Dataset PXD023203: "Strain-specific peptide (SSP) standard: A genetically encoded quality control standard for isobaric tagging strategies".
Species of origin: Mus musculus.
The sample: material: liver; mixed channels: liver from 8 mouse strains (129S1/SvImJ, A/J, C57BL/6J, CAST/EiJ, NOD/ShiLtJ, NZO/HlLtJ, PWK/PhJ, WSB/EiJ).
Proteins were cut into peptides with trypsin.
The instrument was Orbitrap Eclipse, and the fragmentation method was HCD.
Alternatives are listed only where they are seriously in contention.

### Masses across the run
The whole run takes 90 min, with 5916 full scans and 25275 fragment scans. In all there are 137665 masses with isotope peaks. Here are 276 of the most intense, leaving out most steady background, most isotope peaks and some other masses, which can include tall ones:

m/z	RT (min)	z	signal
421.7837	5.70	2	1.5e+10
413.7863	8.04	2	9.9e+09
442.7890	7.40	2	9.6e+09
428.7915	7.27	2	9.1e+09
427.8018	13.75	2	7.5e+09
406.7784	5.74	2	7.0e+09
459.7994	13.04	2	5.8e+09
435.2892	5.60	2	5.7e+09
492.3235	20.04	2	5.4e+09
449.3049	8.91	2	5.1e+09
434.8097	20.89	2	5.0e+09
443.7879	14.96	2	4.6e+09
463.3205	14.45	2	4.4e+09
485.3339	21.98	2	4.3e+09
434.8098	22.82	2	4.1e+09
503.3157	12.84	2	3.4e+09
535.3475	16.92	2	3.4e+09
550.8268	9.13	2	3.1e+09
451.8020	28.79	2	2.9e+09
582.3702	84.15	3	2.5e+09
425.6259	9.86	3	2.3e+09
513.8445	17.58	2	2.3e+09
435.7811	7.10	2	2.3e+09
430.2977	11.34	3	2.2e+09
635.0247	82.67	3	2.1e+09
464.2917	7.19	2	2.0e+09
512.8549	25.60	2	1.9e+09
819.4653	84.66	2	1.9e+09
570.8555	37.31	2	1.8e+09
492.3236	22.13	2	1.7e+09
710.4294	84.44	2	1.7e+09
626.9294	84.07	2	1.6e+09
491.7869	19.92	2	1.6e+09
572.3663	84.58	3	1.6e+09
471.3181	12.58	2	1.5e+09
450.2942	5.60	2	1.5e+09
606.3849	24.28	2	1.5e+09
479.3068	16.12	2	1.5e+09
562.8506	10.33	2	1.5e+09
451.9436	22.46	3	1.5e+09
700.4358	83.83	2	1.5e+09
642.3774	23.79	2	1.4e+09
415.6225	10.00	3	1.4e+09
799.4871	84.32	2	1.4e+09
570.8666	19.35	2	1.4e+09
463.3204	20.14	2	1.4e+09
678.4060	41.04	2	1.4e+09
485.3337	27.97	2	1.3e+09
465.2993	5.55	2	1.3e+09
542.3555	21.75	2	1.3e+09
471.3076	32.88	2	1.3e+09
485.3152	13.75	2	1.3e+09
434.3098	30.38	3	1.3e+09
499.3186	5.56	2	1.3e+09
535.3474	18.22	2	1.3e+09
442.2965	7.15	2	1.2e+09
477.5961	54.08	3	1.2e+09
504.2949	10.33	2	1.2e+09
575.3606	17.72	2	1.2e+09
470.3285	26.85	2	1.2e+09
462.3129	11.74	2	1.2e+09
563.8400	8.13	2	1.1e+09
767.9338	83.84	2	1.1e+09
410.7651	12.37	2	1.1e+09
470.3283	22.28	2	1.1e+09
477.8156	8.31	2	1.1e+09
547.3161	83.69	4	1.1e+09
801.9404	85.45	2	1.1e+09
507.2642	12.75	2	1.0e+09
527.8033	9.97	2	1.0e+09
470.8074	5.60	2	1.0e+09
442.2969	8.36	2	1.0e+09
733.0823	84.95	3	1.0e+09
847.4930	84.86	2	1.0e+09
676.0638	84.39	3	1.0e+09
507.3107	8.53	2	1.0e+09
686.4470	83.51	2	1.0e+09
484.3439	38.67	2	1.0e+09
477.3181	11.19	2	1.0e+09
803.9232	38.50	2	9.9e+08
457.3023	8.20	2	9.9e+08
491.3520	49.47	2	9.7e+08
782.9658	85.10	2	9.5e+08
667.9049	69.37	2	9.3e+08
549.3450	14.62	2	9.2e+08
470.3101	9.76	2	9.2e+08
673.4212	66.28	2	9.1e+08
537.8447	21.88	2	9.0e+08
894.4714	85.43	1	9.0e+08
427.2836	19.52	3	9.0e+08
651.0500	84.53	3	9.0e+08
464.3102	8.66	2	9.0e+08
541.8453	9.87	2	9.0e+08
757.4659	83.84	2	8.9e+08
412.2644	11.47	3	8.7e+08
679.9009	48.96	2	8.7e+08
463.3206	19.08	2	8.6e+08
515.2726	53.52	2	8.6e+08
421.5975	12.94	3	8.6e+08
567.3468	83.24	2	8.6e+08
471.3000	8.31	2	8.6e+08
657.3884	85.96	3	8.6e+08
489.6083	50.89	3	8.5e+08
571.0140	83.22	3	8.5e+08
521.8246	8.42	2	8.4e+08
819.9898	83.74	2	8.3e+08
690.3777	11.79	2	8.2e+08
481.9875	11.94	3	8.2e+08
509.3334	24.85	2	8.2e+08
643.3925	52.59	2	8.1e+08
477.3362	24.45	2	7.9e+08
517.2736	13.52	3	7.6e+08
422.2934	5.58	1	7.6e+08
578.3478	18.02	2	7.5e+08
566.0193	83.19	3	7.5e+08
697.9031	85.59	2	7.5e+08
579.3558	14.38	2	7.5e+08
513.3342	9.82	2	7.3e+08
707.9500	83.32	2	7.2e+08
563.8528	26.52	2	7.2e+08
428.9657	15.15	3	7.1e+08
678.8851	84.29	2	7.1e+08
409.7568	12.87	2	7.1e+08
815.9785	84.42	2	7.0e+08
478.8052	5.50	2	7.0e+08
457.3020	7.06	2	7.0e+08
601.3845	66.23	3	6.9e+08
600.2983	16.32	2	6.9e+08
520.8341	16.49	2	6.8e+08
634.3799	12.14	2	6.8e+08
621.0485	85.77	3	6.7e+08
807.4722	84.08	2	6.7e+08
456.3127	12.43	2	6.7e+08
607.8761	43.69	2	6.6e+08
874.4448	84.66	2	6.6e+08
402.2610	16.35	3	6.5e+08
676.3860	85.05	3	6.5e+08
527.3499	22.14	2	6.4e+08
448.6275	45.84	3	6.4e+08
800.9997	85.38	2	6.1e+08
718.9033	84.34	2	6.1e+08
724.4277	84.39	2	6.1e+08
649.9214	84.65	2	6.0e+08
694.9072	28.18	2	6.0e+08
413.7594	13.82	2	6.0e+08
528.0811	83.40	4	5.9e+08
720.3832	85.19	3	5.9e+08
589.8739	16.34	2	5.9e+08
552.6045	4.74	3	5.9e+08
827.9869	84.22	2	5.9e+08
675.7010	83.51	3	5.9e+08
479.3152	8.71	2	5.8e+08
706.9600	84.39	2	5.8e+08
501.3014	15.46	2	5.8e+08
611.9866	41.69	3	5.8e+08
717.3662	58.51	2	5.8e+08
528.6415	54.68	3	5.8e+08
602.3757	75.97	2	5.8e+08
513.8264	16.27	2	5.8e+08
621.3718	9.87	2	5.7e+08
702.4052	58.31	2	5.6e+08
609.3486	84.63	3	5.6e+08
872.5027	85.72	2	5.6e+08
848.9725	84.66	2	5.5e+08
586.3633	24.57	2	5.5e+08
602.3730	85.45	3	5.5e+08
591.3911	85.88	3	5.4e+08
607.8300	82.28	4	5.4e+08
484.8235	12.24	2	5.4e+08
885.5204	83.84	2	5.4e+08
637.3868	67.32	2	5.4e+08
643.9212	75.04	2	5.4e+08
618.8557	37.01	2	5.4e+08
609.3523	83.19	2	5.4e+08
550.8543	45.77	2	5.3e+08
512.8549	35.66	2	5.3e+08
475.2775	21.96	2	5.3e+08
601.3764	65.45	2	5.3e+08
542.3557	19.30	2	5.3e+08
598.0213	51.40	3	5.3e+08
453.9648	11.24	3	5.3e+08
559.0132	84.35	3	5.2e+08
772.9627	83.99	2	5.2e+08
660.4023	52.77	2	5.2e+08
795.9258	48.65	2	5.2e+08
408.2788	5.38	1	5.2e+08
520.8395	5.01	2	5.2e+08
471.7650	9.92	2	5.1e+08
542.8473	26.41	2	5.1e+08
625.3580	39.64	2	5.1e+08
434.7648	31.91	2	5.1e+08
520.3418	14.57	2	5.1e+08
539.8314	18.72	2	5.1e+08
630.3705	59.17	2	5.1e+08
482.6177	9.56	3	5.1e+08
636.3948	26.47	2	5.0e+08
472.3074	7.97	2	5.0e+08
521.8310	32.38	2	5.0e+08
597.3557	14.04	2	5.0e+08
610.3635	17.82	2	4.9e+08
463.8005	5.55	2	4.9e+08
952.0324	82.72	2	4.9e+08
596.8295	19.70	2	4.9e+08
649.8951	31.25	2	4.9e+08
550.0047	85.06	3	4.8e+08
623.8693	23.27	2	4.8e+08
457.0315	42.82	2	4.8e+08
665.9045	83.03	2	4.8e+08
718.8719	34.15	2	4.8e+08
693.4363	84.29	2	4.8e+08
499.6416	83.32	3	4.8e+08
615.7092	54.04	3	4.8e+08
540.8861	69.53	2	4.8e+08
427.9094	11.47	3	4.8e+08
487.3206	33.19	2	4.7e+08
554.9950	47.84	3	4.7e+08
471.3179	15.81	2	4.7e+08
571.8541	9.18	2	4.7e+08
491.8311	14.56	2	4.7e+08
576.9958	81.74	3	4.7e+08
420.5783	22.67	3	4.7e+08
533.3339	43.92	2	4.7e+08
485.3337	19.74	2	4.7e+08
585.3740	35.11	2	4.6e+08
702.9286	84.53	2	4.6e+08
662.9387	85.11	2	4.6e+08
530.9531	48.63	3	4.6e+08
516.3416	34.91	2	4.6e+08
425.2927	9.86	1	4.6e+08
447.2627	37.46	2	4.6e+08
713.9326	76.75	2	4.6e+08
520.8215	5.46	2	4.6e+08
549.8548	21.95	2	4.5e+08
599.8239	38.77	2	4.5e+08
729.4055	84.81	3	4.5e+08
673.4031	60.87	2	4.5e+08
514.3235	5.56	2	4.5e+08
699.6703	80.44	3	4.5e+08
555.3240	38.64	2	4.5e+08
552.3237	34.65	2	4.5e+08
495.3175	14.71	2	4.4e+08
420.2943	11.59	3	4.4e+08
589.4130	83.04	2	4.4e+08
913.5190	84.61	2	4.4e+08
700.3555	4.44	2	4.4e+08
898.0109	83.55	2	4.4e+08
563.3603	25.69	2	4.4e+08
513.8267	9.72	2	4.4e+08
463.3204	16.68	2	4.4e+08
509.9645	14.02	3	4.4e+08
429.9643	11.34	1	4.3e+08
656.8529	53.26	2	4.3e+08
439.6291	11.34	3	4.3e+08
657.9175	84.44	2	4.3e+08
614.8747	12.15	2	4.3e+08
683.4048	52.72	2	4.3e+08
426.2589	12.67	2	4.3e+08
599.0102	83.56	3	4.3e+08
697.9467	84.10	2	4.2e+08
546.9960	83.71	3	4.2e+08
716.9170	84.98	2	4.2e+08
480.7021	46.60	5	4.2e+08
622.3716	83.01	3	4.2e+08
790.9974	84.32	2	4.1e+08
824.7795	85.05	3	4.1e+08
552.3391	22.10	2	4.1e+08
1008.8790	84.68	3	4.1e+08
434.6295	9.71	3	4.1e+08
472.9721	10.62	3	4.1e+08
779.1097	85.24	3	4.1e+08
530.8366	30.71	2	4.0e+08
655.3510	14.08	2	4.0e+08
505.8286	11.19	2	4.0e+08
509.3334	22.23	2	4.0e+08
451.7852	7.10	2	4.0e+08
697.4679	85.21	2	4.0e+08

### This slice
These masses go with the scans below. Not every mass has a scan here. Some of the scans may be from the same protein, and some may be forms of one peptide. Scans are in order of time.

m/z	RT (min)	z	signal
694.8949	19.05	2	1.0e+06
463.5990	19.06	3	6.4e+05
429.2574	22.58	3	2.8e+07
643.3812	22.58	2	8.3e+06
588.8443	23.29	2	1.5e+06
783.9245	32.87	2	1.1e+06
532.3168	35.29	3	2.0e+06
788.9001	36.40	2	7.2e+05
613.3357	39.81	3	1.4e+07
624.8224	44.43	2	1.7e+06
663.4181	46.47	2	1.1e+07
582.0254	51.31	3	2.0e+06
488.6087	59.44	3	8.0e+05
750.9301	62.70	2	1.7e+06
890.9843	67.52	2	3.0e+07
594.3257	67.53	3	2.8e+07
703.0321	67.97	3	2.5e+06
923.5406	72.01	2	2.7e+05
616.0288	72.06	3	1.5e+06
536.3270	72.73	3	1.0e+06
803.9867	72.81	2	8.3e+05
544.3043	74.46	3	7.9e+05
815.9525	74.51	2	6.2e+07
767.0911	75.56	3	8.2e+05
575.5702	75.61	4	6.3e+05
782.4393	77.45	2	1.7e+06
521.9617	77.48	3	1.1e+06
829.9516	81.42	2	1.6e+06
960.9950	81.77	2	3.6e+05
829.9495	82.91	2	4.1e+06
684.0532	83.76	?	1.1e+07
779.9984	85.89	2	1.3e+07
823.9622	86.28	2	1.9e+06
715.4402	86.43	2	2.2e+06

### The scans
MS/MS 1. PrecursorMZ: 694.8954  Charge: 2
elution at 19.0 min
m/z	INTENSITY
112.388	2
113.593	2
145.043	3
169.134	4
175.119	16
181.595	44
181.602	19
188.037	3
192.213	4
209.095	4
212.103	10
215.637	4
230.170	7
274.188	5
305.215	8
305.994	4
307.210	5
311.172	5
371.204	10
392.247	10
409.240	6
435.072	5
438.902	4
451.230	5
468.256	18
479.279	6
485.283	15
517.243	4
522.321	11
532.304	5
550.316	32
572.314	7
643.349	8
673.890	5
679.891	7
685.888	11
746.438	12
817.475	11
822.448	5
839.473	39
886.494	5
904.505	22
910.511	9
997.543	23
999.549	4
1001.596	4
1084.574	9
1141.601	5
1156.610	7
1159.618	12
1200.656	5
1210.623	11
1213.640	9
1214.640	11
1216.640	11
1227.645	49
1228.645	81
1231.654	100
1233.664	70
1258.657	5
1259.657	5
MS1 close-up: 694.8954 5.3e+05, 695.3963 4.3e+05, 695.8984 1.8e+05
Best candidate: (+304.21)-SSAPVASPNVR (confidence 99%)
Peaks accounted for:
ion	m/z
y8+	839.473
b3+	550.316
y10+	997.543
b7+	904.505
y4-NH3+	468.256
y1+	175.119
y4+	485.283
b5+	746.438
p-H2O++	685.888
a3+	522.321
b6+	817.475
b1+	392.247
y3-NH3+	371.204
y9+	910.511
y6+	643.349
tag ion	305.215
y5+	572.314
b2+	479.279
int(PNV)	311.172
y8-NH3+	822.448
b7-H2O+	886.494
b3-H2O+	532.304
y2+	274.188

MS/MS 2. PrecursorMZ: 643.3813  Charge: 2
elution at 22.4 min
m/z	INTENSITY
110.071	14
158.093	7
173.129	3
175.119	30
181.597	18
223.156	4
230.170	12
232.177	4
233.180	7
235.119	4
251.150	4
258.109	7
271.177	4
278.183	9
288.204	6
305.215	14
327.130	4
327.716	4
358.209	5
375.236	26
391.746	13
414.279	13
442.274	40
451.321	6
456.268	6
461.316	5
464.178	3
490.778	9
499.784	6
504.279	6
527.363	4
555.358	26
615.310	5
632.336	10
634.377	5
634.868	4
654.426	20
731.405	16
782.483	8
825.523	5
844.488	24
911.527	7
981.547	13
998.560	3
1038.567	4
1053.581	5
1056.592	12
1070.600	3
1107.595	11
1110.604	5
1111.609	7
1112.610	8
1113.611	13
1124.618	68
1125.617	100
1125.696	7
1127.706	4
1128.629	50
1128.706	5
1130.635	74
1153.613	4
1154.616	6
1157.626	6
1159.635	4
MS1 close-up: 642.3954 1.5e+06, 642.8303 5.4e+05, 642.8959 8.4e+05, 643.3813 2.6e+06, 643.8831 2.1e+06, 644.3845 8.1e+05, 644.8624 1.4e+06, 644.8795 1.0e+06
Best candidate: (+304.21)-HLVQESLR (confidence 99%)
Peaks accounted for:
ion	m/z
b1+	442.274
y1+	175.119
y3+	375.236
b2+	555.358
y7+	844.488
b3+	654.426
y6+	731.405
H immonium	110.071
tag ion	305.215
b4++	391.746
a1+	414.279
y5+	632.336
b6-H2O++	490.778
b4+	782.483
b5+	911.527
int(QE)	258.109
y1-NH3+	158.093
b5++	456.268
b6++	499.784
y2+	288.204
y4+	504.279
y3-NH3+	358.209
y5-NH3+	615.310
p-H2O++	634.377
y2-NH3+	271.177
a2+	527.363
p-NH3++	634.868
b6+	998.560

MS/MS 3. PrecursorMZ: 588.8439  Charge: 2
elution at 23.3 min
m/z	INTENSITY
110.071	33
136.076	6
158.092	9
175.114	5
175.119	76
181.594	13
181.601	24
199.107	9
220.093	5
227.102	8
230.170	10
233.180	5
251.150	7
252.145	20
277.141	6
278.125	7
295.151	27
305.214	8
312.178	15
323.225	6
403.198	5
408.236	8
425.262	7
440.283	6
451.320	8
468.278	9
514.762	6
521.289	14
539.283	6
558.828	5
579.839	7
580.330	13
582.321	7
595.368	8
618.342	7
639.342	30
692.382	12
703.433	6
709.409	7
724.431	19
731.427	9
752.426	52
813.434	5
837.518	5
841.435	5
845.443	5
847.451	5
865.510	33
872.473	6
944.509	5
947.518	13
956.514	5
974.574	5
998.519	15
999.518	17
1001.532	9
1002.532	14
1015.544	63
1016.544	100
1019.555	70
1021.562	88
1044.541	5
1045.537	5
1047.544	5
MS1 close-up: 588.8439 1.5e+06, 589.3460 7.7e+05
Best candidate: (+304.21)-YNGLIHR (confidence 99%)
Peaks accounted for:
ion	m/z
y1+	175.119
b4+	752.426
H immonium	110.071
b5+	865.510
b3+	639.342
y2-NH3+	295.151
a4+	724.431
y2+	312.178
p-NH3++	580.330
y6-NH3+	692.382
y1-NH3+	158.092
b1+	468.278
y5+	595.368
tag ion	305.214
y3-NH3+	408.236
y3+	425.262
y6+	709.409
b2+	582.321
p-H2O++	579.839
a1+	440.283
Y immonium	136.076
a5+	837.518

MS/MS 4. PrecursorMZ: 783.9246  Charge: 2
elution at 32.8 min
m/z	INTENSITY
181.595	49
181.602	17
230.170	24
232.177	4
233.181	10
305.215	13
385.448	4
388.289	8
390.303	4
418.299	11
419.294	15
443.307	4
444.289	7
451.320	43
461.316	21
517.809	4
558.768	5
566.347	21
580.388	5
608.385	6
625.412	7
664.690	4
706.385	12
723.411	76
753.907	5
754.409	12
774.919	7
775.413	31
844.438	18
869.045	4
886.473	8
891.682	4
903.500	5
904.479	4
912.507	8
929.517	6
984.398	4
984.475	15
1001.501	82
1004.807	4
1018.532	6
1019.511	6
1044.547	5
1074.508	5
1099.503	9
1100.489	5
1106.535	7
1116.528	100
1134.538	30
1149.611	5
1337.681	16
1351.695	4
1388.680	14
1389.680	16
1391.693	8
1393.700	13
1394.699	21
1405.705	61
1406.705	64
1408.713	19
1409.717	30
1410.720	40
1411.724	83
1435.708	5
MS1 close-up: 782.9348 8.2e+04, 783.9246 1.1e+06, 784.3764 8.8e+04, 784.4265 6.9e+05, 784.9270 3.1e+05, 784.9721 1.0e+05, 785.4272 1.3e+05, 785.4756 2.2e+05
Best candidate: (+304.21)-RFDYDDK(+304.21) (confidence 99%)
Peaks accounted for:
ion	m/z
b6+	1116.528
b5+	1001.501
b3+	723.411
y1+	451.320
p-NH3++	775.413
y2+	566.347
b1+	461.316
y4+	844.438
b5-NH3+	984.475
tag ion	305.215
b3-NH3+	706.385
b6-NH3+	1099.503
b4+	886.473
p-H2O++	774.919
y6+	1106.535
b2+	608.385
b6++	558.768
a2+	580.388
b6-NH3+ isotope	1100.489

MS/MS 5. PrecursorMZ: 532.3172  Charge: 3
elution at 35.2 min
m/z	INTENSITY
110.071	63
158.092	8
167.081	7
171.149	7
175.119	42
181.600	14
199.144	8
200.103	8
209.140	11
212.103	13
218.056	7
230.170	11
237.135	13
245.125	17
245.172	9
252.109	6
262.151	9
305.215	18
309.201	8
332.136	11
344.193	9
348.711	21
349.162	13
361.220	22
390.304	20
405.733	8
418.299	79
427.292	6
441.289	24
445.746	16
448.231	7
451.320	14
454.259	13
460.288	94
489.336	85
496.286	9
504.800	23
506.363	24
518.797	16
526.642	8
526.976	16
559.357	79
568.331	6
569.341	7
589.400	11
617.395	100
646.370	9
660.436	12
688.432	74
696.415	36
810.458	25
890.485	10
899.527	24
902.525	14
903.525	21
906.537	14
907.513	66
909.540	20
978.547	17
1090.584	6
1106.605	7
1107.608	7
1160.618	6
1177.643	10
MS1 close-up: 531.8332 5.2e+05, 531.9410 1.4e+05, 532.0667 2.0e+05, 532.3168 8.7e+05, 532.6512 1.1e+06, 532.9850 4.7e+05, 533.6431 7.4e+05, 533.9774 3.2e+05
Best candidate: (+304.21)-LAQAPNHVVVSR (confidence 99%)
Peaks accounted for:
ion	m/z
b3+	617.395
y4+	460.288
b2+	489.336
b1+	418.299
y5+	559.357
b4+	688.432
y8+	907.513
H immonium	110.071
y1+	175.119
y6+	696.415
y7+	810.458
b6+	899.527
y3+	361.220
y6++	348.711
a1+	390.304
tag ion	305.215
y9+	978.547
y2-NH3+	245.125
b7++	518.797
y8-NH3++	445.746
int(PNH)	349.162
int(HV)	237.135
y8++	454.259
int(PN)	212.103
a4+	660.436
int(HV-CO)	209.140
a3+	589.400
y11+	1177.643
y8-NH3+	890.485
y3-NH3+	344.193
int(PNHVVV)	646.370
y2+	262.151
y7++	405.733
int(AQ)	200.103
int(VV)	199.144
y1-NH3+	158.092
p-NH3+++	526.642
int(PNHV)	448.231
y10+ isotope	1107.608
y10+	1106.605
int(VV-CO)	171.149
int(NH)	252.109
y11-NH3+	1160.618
b8++	568.331

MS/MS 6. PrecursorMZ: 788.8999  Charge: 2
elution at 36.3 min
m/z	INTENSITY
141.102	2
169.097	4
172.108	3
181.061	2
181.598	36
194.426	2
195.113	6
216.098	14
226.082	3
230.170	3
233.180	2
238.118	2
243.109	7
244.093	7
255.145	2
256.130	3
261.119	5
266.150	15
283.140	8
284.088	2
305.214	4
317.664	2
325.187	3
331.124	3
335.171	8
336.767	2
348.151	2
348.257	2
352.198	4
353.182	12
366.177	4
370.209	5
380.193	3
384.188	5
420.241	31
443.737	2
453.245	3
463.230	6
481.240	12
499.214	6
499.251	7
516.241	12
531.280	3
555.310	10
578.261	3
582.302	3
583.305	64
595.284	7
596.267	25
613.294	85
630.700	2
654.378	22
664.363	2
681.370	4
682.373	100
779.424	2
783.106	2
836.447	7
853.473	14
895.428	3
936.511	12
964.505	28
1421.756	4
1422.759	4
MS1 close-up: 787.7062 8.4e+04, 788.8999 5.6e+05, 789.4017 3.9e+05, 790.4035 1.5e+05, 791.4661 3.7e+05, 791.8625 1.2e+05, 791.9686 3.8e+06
Best candidate: (+304.21)-DYVPGQPPASQN (confidence 99%)
Peaks accounted for:
ion	m/z
b3+	682.373
y6+	613.294
b2+	583.305
b1+	420.241
b6+	964.505
y6-NH3+	596.267
a3+	654.378
int(PPA)	266.150
int(SQ)	216.098
int(PPAS)	353.182
a6+	936.511
int(PPASQ)	481.240
y5+	516.241
a2+	555.310
int(PGQ)	283.140
b5+	836.447
y2-NH3+	244.093
y6-H2O+	595.284
y2-H2O+	243.109
int(PP)	195.113
y5-NH3+	499.214
y2+	261.119
int(PASQ)	384.188
tag ion	305.214
int(PA)	169.097
int(PAS)	256.130
y3-NH3+	331.124
y9+	895.428
int(PGQP)	380.193
y3+	348.151
b4+	779.424
int(PAS-H2O)	238.118
b3-H2O+	664.363
int(PA-CO)	141.102

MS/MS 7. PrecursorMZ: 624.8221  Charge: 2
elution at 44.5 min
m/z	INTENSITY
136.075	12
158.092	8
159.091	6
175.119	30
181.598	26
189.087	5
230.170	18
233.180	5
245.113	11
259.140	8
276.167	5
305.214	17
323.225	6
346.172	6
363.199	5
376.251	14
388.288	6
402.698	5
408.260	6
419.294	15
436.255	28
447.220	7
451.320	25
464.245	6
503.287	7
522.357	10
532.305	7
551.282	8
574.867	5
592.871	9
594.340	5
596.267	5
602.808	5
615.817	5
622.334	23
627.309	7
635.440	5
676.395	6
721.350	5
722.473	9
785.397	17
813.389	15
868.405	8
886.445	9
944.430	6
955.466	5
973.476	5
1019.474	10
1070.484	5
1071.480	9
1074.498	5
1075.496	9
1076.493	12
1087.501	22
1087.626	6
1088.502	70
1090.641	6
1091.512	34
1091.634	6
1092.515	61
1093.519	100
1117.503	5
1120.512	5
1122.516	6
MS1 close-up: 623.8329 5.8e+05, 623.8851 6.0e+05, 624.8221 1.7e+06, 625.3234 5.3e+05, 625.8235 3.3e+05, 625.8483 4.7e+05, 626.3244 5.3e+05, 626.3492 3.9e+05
Best candidate: (+304.21)-MWYTSTR (confidence 99%)
Peaks accounted for:
ion	m/z
y1+	175.119
b1+	436.255
b2+	622.334
tag ion	305.214
b3+	785.397
y6+	813.389
Y immonium	136.075
b4+	886.445
y1-NH3+	158.092
y2-NH3+	259.140
y4-NH3+	447.220
y5+	627.309
W immonium	159.091
y3-NH3+	346.172
y4+	464.245
a1+	408.260
a2+	594.340
y2+	276.167
b5-H2O+	955.466
p-H2O++	615.817
y3+	363.199
b5+	973.476

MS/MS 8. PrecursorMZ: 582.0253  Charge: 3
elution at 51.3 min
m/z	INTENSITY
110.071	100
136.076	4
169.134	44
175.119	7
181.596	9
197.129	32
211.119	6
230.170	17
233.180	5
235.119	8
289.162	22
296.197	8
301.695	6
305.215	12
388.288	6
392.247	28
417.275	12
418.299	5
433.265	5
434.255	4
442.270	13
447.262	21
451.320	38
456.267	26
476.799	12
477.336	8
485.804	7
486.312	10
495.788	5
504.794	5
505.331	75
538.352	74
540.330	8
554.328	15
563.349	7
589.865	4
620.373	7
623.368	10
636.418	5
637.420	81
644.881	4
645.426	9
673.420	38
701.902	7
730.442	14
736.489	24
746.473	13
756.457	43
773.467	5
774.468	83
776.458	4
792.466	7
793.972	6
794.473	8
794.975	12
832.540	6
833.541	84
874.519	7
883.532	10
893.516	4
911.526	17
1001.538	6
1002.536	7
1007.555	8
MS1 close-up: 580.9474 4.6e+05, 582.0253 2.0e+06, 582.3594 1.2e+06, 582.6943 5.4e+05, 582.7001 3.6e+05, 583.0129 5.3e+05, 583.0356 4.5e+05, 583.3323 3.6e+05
Best candidate: (+304.21)-SLPATHPVVSK(+304.21) (confidence 99%)
Peaks accounted for:
ion	m/z
H immonium	110.071
y5+	833.541
b5+	774.468
y3+	637.420
b2+	505.331
y2+	538.352
int(PV-CO)	169.134
b5-H2O+	756.457
b4+	673.420
y1+	451.320
int(PV)	197.129
b1+	392.247
b6++	456.267
y4+	736.489
b6-H2O++	447.262
b6+	911.526
b8++	554.328
a5+	746.473
y5++	417.275
y6-H2O++	476.799
tag ion	305.215
a6+	883.532
a4+	645.426
a2+	477.336
int(HP)	235.119
int(PVV)	296.197
y9++	620.373
y6++	485.804
b7++	504.794
b7-H2O++	495.788
b6-H2O+	893.516

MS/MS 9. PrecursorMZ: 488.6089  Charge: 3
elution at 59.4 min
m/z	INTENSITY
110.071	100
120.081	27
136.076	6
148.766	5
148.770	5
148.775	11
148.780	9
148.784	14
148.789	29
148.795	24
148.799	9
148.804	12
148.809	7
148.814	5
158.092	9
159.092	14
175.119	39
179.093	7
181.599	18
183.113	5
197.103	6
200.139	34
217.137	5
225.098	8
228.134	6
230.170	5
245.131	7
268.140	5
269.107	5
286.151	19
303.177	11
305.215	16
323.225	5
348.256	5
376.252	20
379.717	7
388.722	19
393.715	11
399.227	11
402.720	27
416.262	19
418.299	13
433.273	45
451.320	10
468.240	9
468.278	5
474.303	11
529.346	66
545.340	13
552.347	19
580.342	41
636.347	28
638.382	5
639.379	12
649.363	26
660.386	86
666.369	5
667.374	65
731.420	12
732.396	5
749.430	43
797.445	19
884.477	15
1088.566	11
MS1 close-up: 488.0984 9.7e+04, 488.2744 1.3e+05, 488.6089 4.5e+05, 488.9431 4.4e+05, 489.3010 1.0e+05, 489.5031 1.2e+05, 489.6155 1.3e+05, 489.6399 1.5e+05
Best candidate: (+304.21)-AGFSHMLIQR (confidence 99%)
Peaks accounted for:
ion	m/z
H immonium	110.071
y5+	660.386
y4+	529.346
b4+	667.374
b2+	433.273
b3+	580.342
y1+	175.119
b9-H2O++	636.347
F immonium	120.081
b5++	402.720
b4-H2O+	649.363
b1+	376.252
y3+	416.262
y2-NH3+	286.151
y6+	797.445
a3+	552.347
tag ion	305.215
y7+	884.477
a4+	639.379
y6++	399.227
y2+	303.177
y9+	1088.566
b5-H2O++	393.715
y1-NH3+	158.092
b6++	468.240
int(SH)	225.098
int(ML)	245.131
int(SH-CO)	197.103
int(ML-CO)	217.137
int(HM)	269.107
a1+	348.256

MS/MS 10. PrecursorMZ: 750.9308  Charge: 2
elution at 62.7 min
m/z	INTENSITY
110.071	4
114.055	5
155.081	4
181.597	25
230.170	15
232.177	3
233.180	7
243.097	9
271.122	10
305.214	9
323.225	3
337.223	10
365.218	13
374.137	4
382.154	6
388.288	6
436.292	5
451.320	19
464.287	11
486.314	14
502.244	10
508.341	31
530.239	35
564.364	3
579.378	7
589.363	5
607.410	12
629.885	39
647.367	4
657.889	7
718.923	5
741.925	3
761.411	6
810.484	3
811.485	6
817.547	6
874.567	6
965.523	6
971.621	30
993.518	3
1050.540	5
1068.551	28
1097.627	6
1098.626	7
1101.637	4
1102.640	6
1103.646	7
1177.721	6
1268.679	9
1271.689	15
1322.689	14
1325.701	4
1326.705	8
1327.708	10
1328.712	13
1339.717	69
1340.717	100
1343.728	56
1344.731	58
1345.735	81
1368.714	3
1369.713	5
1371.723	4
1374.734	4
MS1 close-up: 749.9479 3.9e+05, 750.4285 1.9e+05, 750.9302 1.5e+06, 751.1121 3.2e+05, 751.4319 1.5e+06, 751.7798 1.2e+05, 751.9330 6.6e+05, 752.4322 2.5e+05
Best candidate: (+42.01)-AEMRPGPLVGK(+304.21) (confidence 99%)
Peaks accounted for:
ion	m/z
y9++	629.885
b4+	530.239
y2+	508.341
y7+	971.621
y1+	451.320
y7++	486.314
int(PGPL)	365.218
y3+	607.410
int(PGPLV)	464.287
a4+	502.244
b2+	243.097
tag ion	305.214
y6+	874.567
a9+	965.523
y5+	817.547
b10+	1050.540
b1+	114.055
b3+	374.137
y8++	564.364
b9+	993.518
p-H2O++	741.925

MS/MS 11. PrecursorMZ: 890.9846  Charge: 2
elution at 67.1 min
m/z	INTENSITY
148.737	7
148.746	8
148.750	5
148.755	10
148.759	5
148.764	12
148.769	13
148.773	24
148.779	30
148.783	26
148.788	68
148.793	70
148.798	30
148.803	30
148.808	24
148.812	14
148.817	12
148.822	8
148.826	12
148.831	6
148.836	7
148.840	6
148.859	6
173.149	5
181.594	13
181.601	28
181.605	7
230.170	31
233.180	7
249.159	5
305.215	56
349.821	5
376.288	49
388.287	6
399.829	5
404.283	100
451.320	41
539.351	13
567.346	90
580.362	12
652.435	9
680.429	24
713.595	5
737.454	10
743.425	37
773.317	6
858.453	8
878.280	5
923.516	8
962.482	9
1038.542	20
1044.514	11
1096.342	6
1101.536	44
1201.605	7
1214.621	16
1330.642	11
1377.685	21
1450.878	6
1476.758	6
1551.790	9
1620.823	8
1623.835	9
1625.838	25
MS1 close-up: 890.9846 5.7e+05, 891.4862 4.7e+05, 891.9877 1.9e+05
Best candidate: (+304.21)-VYIGGEDYEK(+304.21) (confidence 99%)
Peaks accounted for:
ion	m/z
b1+	404.283
b2+	567.346
tag ion	305.215
a1+	376.288
y7+	1101.536
y1+	451.320
y3+	743.425
b3+	680.429
y9+	1377.685
b7+	1038.542
y8+	1214.621
a2+	539.351
y2+	580.362
y6+	1044.514
b9+	1330.642
b4+	737.454
a3+	652.435
y4+	858.453
b6+	923.516
b8+	1201.605

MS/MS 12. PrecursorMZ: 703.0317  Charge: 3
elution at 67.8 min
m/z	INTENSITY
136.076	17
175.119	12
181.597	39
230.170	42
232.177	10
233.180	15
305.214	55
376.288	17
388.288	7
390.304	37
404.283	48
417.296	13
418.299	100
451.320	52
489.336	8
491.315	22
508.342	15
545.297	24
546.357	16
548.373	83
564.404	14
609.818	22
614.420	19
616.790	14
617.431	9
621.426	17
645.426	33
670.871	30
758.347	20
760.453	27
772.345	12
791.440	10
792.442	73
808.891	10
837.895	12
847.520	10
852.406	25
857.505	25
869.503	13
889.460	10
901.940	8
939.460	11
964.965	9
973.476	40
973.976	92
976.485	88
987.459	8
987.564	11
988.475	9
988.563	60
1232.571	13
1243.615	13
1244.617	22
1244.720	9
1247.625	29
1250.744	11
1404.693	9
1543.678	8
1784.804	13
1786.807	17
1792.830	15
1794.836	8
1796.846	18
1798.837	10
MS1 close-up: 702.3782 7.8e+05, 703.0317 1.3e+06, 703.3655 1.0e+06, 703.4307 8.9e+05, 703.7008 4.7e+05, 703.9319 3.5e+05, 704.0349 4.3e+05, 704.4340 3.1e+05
Best candidate: (+304.21)-VSPDGEEGYPGELK(+304.21) with a sodium ion in place of a proton (+21.982 Da) (unlocalised) (confidence 90%)
Peaks accounted for:
ion	m/z
tag ion	305.214
y1+	451.320
b1+	404.283
y13++	852.406
y8++	609.818
b2+	491.315
Y immonium	136.076
a1+	376.288
y2+	564.404
y12++	808.891
y5+	847.520
b6+	889.460
y10+	1404.693
b12+	1543.678

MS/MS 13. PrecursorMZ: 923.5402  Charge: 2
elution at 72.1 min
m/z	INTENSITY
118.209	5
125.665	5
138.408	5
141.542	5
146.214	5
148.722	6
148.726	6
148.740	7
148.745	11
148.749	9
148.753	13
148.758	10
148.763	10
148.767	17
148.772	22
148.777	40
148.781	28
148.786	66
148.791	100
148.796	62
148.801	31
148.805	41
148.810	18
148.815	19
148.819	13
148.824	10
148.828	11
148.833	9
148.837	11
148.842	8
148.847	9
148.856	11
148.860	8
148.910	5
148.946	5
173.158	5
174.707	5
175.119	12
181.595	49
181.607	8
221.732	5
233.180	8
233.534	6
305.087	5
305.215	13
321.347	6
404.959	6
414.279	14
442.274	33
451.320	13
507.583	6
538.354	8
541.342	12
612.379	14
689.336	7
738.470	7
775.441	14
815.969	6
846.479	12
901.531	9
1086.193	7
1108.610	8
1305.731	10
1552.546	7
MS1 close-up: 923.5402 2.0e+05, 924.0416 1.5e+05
Best candidate: (+304.21)-HVAYAVYSLSK(+304.21) (confidence 99%)
Peaks accounted for:
ion	m/z
b1+	442.274
b4+	775.441
b3+	612.379
a1+	414.279
y1+	451.320
tag ion	305.215
b2+	541.342
b5+	846.479
y9+	1305.731
y5+	901.531
b7+	1108.610
y2+	538.354
y4+	738.470

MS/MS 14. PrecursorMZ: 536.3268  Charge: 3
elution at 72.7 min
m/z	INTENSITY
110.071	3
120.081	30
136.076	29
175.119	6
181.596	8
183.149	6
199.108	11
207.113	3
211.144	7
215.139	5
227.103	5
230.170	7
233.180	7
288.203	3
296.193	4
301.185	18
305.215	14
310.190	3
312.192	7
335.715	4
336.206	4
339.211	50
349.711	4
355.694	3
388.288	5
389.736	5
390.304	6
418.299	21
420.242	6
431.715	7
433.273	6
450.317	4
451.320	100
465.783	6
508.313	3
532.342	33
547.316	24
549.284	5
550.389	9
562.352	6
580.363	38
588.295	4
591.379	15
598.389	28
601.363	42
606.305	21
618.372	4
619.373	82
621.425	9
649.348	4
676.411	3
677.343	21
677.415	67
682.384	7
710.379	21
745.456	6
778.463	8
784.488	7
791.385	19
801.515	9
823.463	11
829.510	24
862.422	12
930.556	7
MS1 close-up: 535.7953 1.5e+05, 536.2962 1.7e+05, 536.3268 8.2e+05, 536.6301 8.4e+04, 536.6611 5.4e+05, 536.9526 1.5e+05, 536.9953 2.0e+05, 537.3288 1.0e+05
Best candidate: (+304.21)-LNSPLTPEK(+304.21) (confidence 99%)
Peaks accounted for:
ion	m/z
y1+	451.320
b3+	619.373
y3+	677.415
y3++	339.211
b3-H2O+	601.363
y2+	580.363
b2+	532.342
b5+	829.510
b1+	418.299
a3+	591.379
tag ion	305.215
int(TP)	199.108
a5+	801.515
y4+	778.463
b6+	930.556
int(PL)	211.144
int(PLT)	312.192
int(PL-CO)	183.149
y2-H2O+	562.352
a1+	390.304
int(LT)	215.139
y4++	389.736
int(PE)	227.103
Probable co-eluting peptide: (+304.21)-DEGANAFFK(+304.21) [z=3] - b2+ 549.284, y2+ 598.389, b3+ 606.305, b4+ 677.343, y3+ 745.456, b5+ 791.385, b6+ 862.422

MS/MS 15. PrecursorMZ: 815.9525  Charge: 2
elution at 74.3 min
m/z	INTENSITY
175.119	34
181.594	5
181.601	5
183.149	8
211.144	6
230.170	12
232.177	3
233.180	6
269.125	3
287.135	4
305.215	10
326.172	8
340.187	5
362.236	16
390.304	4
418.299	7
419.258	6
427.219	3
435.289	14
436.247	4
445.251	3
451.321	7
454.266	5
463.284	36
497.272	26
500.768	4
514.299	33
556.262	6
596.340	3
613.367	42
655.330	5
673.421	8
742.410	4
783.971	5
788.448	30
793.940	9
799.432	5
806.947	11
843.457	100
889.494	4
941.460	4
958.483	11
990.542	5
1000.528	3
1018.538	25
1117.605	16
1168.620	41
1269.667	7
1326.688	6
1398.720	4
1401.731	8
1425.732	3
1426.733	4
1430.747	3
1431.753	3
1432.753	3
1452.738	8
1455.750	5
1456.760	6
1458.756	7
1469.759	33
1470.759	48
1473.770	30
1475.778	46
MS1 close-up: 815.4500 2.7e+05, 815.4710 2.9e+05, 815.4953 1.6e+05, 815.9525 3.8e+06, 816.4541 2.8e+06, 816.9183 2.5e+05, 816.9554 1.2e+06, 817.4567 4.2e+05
Best candidate: (+304.21)-GTPLDTEVPLER (confidence 99%)
Peaks accounted for:
ion	m/z
y7+	843.457
y5+	613.367
y10+	1168.620
b2+	463.284
y1+	175.119
y4+	514.299
b5+	788.448
y4-NH3+	497.272
b7+	1018.538
b1+	362.236
b8+	1117.605
a2+	435.289
p-H2O++	806.947
y8+	958.483
tag ion	305.215
b4+	673.421
int(PLD)	326.172
int(PL-CO)	183.149
y11+	1269.667
int(PL)	211.144
int(PLDTE)	556.262
int(PLE)	340.187
int(PLDTEV)	655.330
a7+	990.542
y2-NH3+	287.135
y6+	742.410
b6+	889.494
y8-NH3+	941.460
int(TPLD)	427.219
y5-NH3+	596.340
b7-H2O+	1000.528

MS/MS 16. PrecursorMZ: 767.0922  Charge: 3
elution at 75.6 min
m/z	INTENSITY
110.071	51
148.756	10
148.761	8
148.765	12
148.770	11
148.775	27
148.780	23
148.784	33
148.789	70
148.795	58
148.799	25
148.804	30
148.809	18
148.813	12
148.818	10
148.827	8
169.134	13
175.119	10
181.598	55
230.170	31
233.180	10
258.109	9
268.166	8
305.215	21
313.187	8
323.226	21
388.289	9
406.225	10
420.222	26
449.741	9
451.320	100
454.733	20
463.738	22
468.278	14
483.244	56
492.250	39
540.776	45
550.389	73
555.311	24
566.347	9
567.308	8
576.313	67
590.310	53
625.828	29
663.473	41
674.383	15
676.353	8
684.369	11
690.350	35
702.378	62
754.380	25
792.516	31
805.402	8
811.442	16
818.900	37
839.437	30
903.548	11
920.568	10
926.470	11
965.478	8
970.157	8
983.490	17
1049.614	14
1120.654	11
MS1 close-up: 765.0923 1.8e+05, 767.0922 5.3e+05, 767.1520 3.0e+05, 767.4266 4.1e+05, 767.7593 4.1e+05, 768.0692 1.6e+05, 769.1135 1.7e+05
Best candidate: (+304.21)-YSFHSGPVAEQEIVK(+304.21) (confidence 99%)
Peaks accounted for:
ion	m/z
y1+	451.320
y2+	550.389
b3+	702.378
b6-H2O++	483.244
b8++	590.310
H immonium	110.071
b7++	540.776
y3+	663.473
b6++	492.250
b12++	818.900
b10++	690.350
y4+	792.516
b4+	839.437
b9++	625.828
b4++	420.222
b11++	754.380
b2+	555.311
b5++	463.738
tag ion	305.215
b5-H2O++	454.733
b6+	983.490
a4+	811.442
a3+	674.383
y6+	1049.614
b1+	468.278
y7+	1120.654
b3-H2O+	684.369
y5-NH3+	903.548
b5+	926.470
y5+	920.568
int(EQ)	258.109
int(PVA)	268.166
b6-H2O+	965.478

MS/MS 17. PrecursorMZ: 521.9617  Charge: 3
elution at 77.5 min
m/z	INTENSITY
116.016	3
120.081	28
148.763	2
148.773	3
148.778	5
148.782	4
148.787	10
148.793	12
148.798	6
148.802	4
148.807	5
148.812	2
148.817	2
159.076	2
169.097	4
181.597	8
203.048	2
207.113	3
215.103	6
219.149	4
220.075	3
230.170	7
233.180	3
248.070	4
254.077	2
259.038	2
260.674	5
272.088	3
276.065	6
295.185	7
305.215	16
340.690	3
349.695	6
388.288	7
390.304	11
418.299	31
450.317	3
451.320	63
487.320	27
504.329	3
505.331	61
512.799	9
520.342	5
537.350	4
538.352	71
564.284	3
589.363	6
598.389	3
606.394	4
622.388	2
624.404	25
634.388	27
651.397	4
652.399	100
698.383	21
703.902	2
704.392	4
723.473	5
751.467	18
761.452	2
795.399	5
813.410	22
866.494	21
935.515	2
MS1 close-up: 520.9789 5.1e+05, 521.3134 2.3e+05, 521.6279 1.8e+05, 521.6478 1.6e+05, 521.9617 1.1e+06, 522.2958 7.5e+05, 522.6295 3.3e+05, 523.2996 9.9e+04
Best candidate: (+304.21)-ISFVDC(+57.02)SK(+304.21) (confidence 99%)
Peaks accounted for:
ion	m/z
b3+	652.399
y2+	538.352
y1+	451.320
b2+	505.331
b1+	418.299
F immonium	120.081
b3-H2O+	634.388
b2-H2O+	487.320
a3+	624.404
y4+	813.410
y3+	698.383
b5+	866.494
b4+	751.467
tag ion	305.215
a1+	390.304
int(VD)	215.103
y3++	349.695
int(DC(+57.02))	276.065
y4-H2O+	795.399
y2-H2O++	260.674
a4+	723.473
y2-H2O+	520.342
int(C(+57.02)S)	248.070
int(C(+57.02)S-CO)	220.075
y3-H2O++	340.690

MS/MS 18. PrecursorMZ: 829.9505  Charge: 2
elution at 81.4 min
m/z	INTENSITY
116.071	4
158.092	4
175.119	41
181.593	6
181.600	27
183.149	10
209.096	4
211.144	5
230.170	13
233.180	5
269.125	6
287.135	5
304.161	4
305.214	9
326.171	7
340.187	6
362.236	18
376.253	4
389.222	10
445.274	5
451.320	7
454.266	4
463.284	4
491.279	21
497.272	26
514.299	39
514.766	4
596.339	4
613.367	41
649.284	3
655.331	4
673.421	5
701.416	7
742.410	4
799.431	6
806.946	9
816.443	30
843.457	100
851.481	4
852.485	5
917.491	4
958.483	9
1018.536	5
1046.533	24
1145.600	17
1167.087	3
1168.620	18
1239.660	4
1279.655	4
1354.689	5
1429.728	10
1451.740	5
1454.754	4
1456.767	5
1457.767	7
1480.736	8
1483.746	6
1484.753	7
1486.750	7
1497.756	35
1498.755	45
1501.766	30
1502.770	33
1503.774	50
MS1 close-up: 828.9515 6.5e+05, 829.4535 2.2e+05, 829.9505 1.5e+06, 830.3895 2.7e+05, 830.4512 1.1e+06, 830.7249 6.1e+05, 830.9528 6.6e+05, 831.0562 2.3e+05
Relative to scan 15, this peptide measures about 28.00 Da heavier. Shared peaks include scan 15's b1+, y1+, y4+, y5+, y6+, y7+, y8+ and y10+. Shifted by that mass: scan 15's b2+ to 491.279, b4+ to 701.416, b5+ to 816.443, b6+ to 917.491, b7+ to 1046.533.
Best candidate: (+304.21)-GT(+27.99)PLDTEVPLER (confidence 90%)
Peaks accounted for:
ion	m/z
y7+	843.457
y1+	175.119
y5+	613.367
y4+	514.299
b5+	816.443
y4-NH3+	497.272
b7+	1046.533
b2+	491.279
y10+	1168.620
b1+	362.236
b8+	1145.600
int(PL-CO)	183.149
y8+	958.483
tag ion	305.214
b4+	701.416
int(PLD)	326.171
int(T(+27.99)PL)	340.187
int(PL)	211.144
a4+	673.421
a7+	1018.536
y2-NH3+	287.135
a2+	463.284
y1-NH3+	158.092
y11-H2O+	1279.655
int(PLDTEV)	655.331
b6+	917.491
y2+	304.161
y5-NH3+	596.339
y6+	742.410

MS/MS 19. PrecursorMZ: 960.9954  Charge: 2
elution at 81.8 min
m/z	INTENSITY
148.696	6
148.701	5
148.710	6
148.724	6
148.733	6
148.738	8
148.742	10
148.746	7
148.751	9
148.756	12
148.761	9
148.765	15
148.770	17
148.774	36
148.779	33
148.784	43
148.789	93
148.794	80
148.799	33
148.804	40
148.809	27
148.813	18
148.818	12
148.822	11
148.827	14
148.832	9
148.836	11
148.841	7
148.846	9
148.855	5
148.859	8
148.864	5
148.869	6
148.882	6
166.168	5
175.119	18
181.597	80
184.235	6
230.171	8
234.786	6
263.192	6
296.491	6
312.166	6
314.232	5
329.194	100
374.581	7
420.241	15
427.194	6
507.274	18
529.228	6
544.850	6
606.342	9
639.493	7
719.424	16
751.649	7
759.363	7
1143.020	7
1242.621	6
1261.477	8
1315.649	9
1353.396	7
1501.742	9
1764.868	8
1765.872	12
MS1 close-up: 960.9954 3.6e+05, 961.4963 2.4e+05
Best candidate: (+304.21)-DSVINLSESVEDGPR (confidence 99%)
Peaks accounted for:
ion	m/z
y3+	329.194
y1+	175.119
b2+	507.274
b4+	719.424
b1+	420.241
y14+	1501.742
b3+	606.342
y12+	1315.649
y7+	759.363
y3-NH3+	312.166
y4-NH3+	427.194

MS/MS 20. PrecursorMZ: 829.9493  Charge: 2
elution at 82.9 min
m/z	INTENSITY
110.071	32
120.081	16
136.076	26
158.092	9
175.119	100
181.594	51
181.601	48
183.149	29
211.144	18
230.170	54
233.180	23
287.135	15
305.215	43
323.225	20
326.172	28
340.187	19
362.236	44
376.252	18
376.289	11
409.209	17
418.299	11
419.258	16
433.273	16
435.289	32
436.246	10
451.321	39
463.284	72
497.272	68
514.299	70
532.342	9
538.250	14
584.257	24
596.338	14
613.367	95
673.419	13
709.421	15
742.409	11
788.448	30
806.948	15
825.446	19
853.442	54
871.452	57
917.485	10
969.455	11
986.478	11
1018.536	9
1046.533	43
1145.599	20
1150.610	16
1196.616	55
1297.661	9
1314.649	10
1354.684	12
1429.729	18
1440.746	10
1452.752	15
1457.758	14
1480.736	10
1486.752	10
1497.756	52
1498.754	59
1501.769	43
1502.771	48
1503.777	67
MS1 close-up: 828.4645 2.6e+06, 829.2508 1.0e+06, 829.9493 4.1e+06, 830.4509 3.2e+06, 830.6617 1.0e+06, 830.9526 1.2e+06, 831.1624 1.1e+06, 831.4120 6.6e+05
The same precursor as scan 18, but 2 min later. A modification may sit on another residue here, which would move the fragments between the two sites. Recurring here: scan 18's b1+, b6+, b7+, b8+, y1+, y4+, y5+ and y6+.
Best candidate: (+304.21)-GTPLDT(+27.99)EVPLER (confidence 90%)
Peaks accounted for:
ion	m/z
y1+	175.119
y5+	613.367
b2+	463.284
y4+	514.299
y4-NH3+	497.272
y7+	871.452
y10+	1196.616
y7-H2O+	853.442
b1+	362.236
b7+	1046.533
tag ion	305.215
a2+	435.289
b5+	788.448
int(PL-CO)	183.149
int(PLD)	326.172
int(PLDT(+27.99)E)	584.257
b8+	1145.599
int(PLE)	340.187
int(PL)	211.144
y2-NH3+	287.135
y5-NH3+	596.338
b4+	673.419
y8+	986.478
y8-NH3+	969.455
y6+	742.409
b6+	917.485
y1-NH3+	158.092
y11+	1297.661
a7+	1018.536
a3+	532.342

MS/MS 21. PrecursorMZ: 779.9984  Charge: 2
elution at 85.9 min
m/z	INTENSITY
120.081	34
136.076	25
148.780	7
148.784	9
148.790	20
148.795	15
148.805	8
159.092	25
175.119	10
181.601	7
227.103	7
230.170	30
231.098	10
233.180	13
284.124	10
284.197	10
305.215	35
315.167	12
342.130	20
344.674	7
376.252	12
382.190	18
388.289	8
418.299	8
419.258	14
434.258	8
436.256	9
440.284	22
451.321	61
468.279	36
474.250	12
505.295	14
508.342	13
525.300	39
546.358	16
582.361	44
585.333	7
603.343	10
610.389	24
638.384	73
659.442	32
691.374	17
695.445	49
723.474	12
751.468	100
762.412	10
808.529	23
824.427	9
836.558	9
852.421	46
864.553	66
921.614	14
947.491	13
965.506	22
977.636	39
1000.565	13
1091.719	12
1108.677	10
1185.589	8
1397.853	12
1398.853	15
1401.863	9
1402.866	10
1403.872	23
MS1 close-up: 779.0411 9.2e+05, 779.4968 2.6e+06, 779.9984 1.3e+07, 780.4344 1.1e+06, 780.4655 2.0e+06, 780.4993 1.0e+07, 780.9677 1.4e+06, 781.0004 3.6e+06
Best candidate: (+304.21)-YGLLILMK(+304.21) (confidence 99%)
Peaks accounted for:
ion	m/z
b4+	751.468
b3+	638.384
b5+	864.553
y1+	451.321
y3+	695.445
y2+	582.361
b6+	977.636
b2+	525.300
b1+	468.279
tag ion	305.215
Y immonium	136.076
a3+	610.389
y4+	808.529
a1+	440.284
y7++	546.358
y5+	921.614
a4+	723.474
y7+	1091.719
int(GLL)	284.197
b7+	1108.677
a5+	836.558

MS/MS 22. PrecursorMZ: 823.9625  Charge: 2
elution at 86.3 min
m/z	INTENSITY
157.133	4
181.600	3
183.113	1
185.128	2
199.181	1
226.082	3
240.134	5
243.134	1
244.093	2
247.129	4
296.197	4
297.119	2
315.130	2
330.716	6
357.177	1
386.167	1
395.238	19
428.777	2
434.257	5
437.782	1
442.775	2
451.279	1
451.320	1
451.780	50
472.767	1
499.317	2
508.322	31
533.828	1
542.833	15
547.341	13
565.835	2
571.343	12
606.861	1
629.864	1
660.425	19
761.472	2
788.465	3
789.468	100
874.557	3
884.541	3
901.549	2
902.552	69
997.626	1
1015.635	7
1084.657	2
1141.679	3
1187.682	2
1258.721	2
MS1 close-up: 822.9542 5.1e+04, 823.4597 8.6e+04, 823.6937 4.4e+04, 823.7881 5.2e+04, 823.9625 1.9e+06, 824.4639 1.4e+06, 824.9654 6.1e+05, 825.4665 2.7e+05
Best candidate: (+304.21)-ELIEIIS(+27.99)GAAALD (confidence 85%); else other (confidence 15%)
Peaks accounted for:
ion	m/z
b4+	789.468
b5+	902.552
b3+	660.425
b2+	547.341
b6+	1015.635
b1+	434.257
y2+	247.129
int(AL-CO)	157.133
b5-H2O+	884.541
int(S(+27.99)GA-H2O)	226.082
a5+	874.557
int(AL)	185.128
b9+	1258.721
b8+	1187.682
int(S(+27.99)GAA)	315.130
a4+	761.472
int(S(+27.99)GA)	244.093
int(IE)	243.134
int(IS(+27.99)GA)	357.177
b6-H2O+	997.626

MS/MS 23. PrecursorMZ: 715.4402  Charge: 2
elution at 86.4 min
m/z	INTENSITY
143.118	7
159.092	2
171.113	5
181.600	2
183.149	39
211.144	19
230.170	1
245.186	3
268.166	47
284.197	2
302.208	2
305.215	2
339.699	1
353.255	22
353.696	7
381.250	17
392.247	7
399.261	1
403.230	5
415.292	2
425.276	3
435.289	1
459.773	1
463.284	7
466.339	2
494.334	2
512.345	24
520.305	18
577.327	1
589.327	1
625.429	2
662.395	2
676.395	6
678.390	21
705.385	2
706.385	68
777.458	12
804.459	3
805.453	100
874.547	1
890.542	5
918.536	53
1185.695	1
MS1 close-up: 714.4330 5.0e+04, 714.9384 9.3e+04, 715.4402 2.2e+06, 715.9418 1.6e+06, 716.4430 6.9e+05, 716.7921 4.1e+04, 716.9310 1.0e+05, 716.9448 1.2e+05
Best candidate: (+304.21)-SAGWVIPIGLL (confidence 99%)
Peaks accounted for:
ion	m/z
b5+	805.453
b4+	706.385
b6+	918.536
int(PIG)	268.166
int(IP-CO)	183.149
y5+	512.345
a4+	678.390
int(IP)	211.144
b3+	520.305
int(IPIG)	381.250
a5+	777.458
int(IG-CO)	143.118
b1+	392.247
b2+	463.284
a6+	890.542
int(IG)	171.113
y2+	245.186
W immonium	159.092
y3+	302.208
y3-H2O+	284.197
y4+	415.292
y6+	625.429
tag ion	305.215
a2+	435.289
b9+	1185.695

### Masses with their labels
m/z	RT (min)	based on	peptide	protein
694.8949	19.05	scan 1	(+304.21)-SSAPVASPNVR	Pc
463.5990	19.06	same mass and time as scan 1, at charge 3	(+304.21)-SSAPVASPNVR	Pc
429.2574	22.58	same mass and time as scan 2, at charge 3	(+304.21)-HLVQESLR	Uroc1
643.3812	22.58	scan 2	(+304.21)-HLVQESLR	Uroc1
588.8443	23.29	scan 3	(+304.21)-YNGLIHR	Rpl28
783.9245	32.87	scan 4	(+304.21)-RFDYDDK(+304.21)	Cyp2e1
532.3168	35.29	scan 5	(+304.21)-LAQAPNHVVVSR	Tf
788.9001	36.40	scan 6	(+304.21)-DYVPGQPPASQN	Eprs1
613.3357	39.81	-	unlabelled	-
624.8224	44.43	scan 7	(+304.21)-MWYTSTR	Thnsl2
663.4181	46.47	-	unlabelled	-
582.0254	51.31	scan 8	(+304.21)-SLPATHPVVSK(+304.21)	Mug1
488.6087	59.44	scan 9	(+304.21)-AGFSHMLIQR	Man2a1
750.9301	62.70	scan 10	(+42.01)-AEMRPGPLVGK(+304.21)	Ttpa
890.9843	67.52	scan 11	(+304.21)-VYIGGEDYEK(+304.21)	Inmt
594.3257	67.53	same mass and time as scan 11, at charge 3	(+304.21)-VYIGGEDYEK(+304.21)	Inmt
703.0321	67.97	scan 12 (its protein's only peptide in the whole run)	(+304.21)-VSPDGEEGYPGELK(+304.21), carrying a sodium ion in place of a proton (+21.982 Da) at an undetermined site	Galm (rests on one peptide)
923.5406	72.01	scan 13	(+304.21)-HVAYAVYSLSK(+304.21)	Mug1 (or a close relative)
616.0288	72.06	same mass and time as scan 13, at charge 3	(+304.21)-HVAYAVYSLSK(+304.21)	Mug1 (or a close relative)
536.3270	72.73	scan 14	(+304.21)-LNSPLTPEK(+304.21)	Aox1
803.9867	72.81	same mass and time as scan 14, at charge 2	(+304.21)-LNSPLTPEK(+304.21)	Aox1
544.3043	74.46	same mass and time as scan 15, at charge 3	(+304.21)-GTPLDTEVPLER	Pc
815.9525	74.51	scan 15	(+304.21)-GTPLDTEVPLER	Pc
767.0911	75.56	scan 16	(+304.21)-YSFHSGPVAEQEIVK(+304.21)	Inmt
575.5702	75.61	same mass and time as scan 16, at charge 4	(+304.21)-YSFHSGPVAEQEIVK(+304.21)	Inmt
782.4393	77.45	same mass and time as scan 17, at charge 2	(+304.21)-ISFVDC(+57.02)SK(+304.21)	Cth
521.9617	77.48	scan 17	(+304.21)-ISFVDC(+57.02)SK(+304.21)	Cth
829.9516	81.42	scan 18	(+304.21)-GT(+27.99)PLDTEVPLER	Pc
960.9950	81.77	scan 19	(+304.21)-DSVINLSESVEDGPR	Man2a1
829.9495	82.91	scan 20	(+304.21)-GTPLDT(+27.99)EVPLER	Pc
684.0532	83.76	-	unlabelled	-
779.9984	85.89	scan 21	(+304.21)-YGLLILMK(+304.21)	Cyp2e1
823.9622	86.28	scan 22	(+304.21)-ELIEIIS(+27.99)GAAALD	Atp5f1c
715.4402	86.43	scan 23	(+304.21)-SAGWVIPIGLL	Tf

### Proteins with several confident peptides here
- Scans 1, 15, 18 and 20: 2 peptides of Pyruvate carboxylase, mitochondrial (Pc, Q05920). These scans cover residues 20-30 and 819-830 of its 1178 residues.
- Scans 4 and 21: 2 peptides of Cytochrome P450 2E1 (Cyp2e1, Q05421). These scans cover residues 188-194 and 310-317 of its 493 residues.
- Scans 5 and 23: 2 peptides of Serotransferrin (Tf, Q921I1). These scans cover residues 144-154 and 599-610 of its 697 residues.
- Scans 8 and 13: 2 peptides of Murinoglobulin-1 (Mug1, P28665). These scans cover residues 436-446 and 1115-1125 of its 1476 residues. 1 of the peptides could also come from a close relative.
- Scans 9 and 19: 2 peptides of Alpha-mannosidase 2 (Man2a1, P27046). These scans cover residues 74-88 and 303-312 of its 1150 residues.
- Scans 11 and 16: 2 peptides of Indolethylamine N-methyltransferase (Inmt, P40936). These scans cover residues 5-14 and 26-40 of its 264 residues.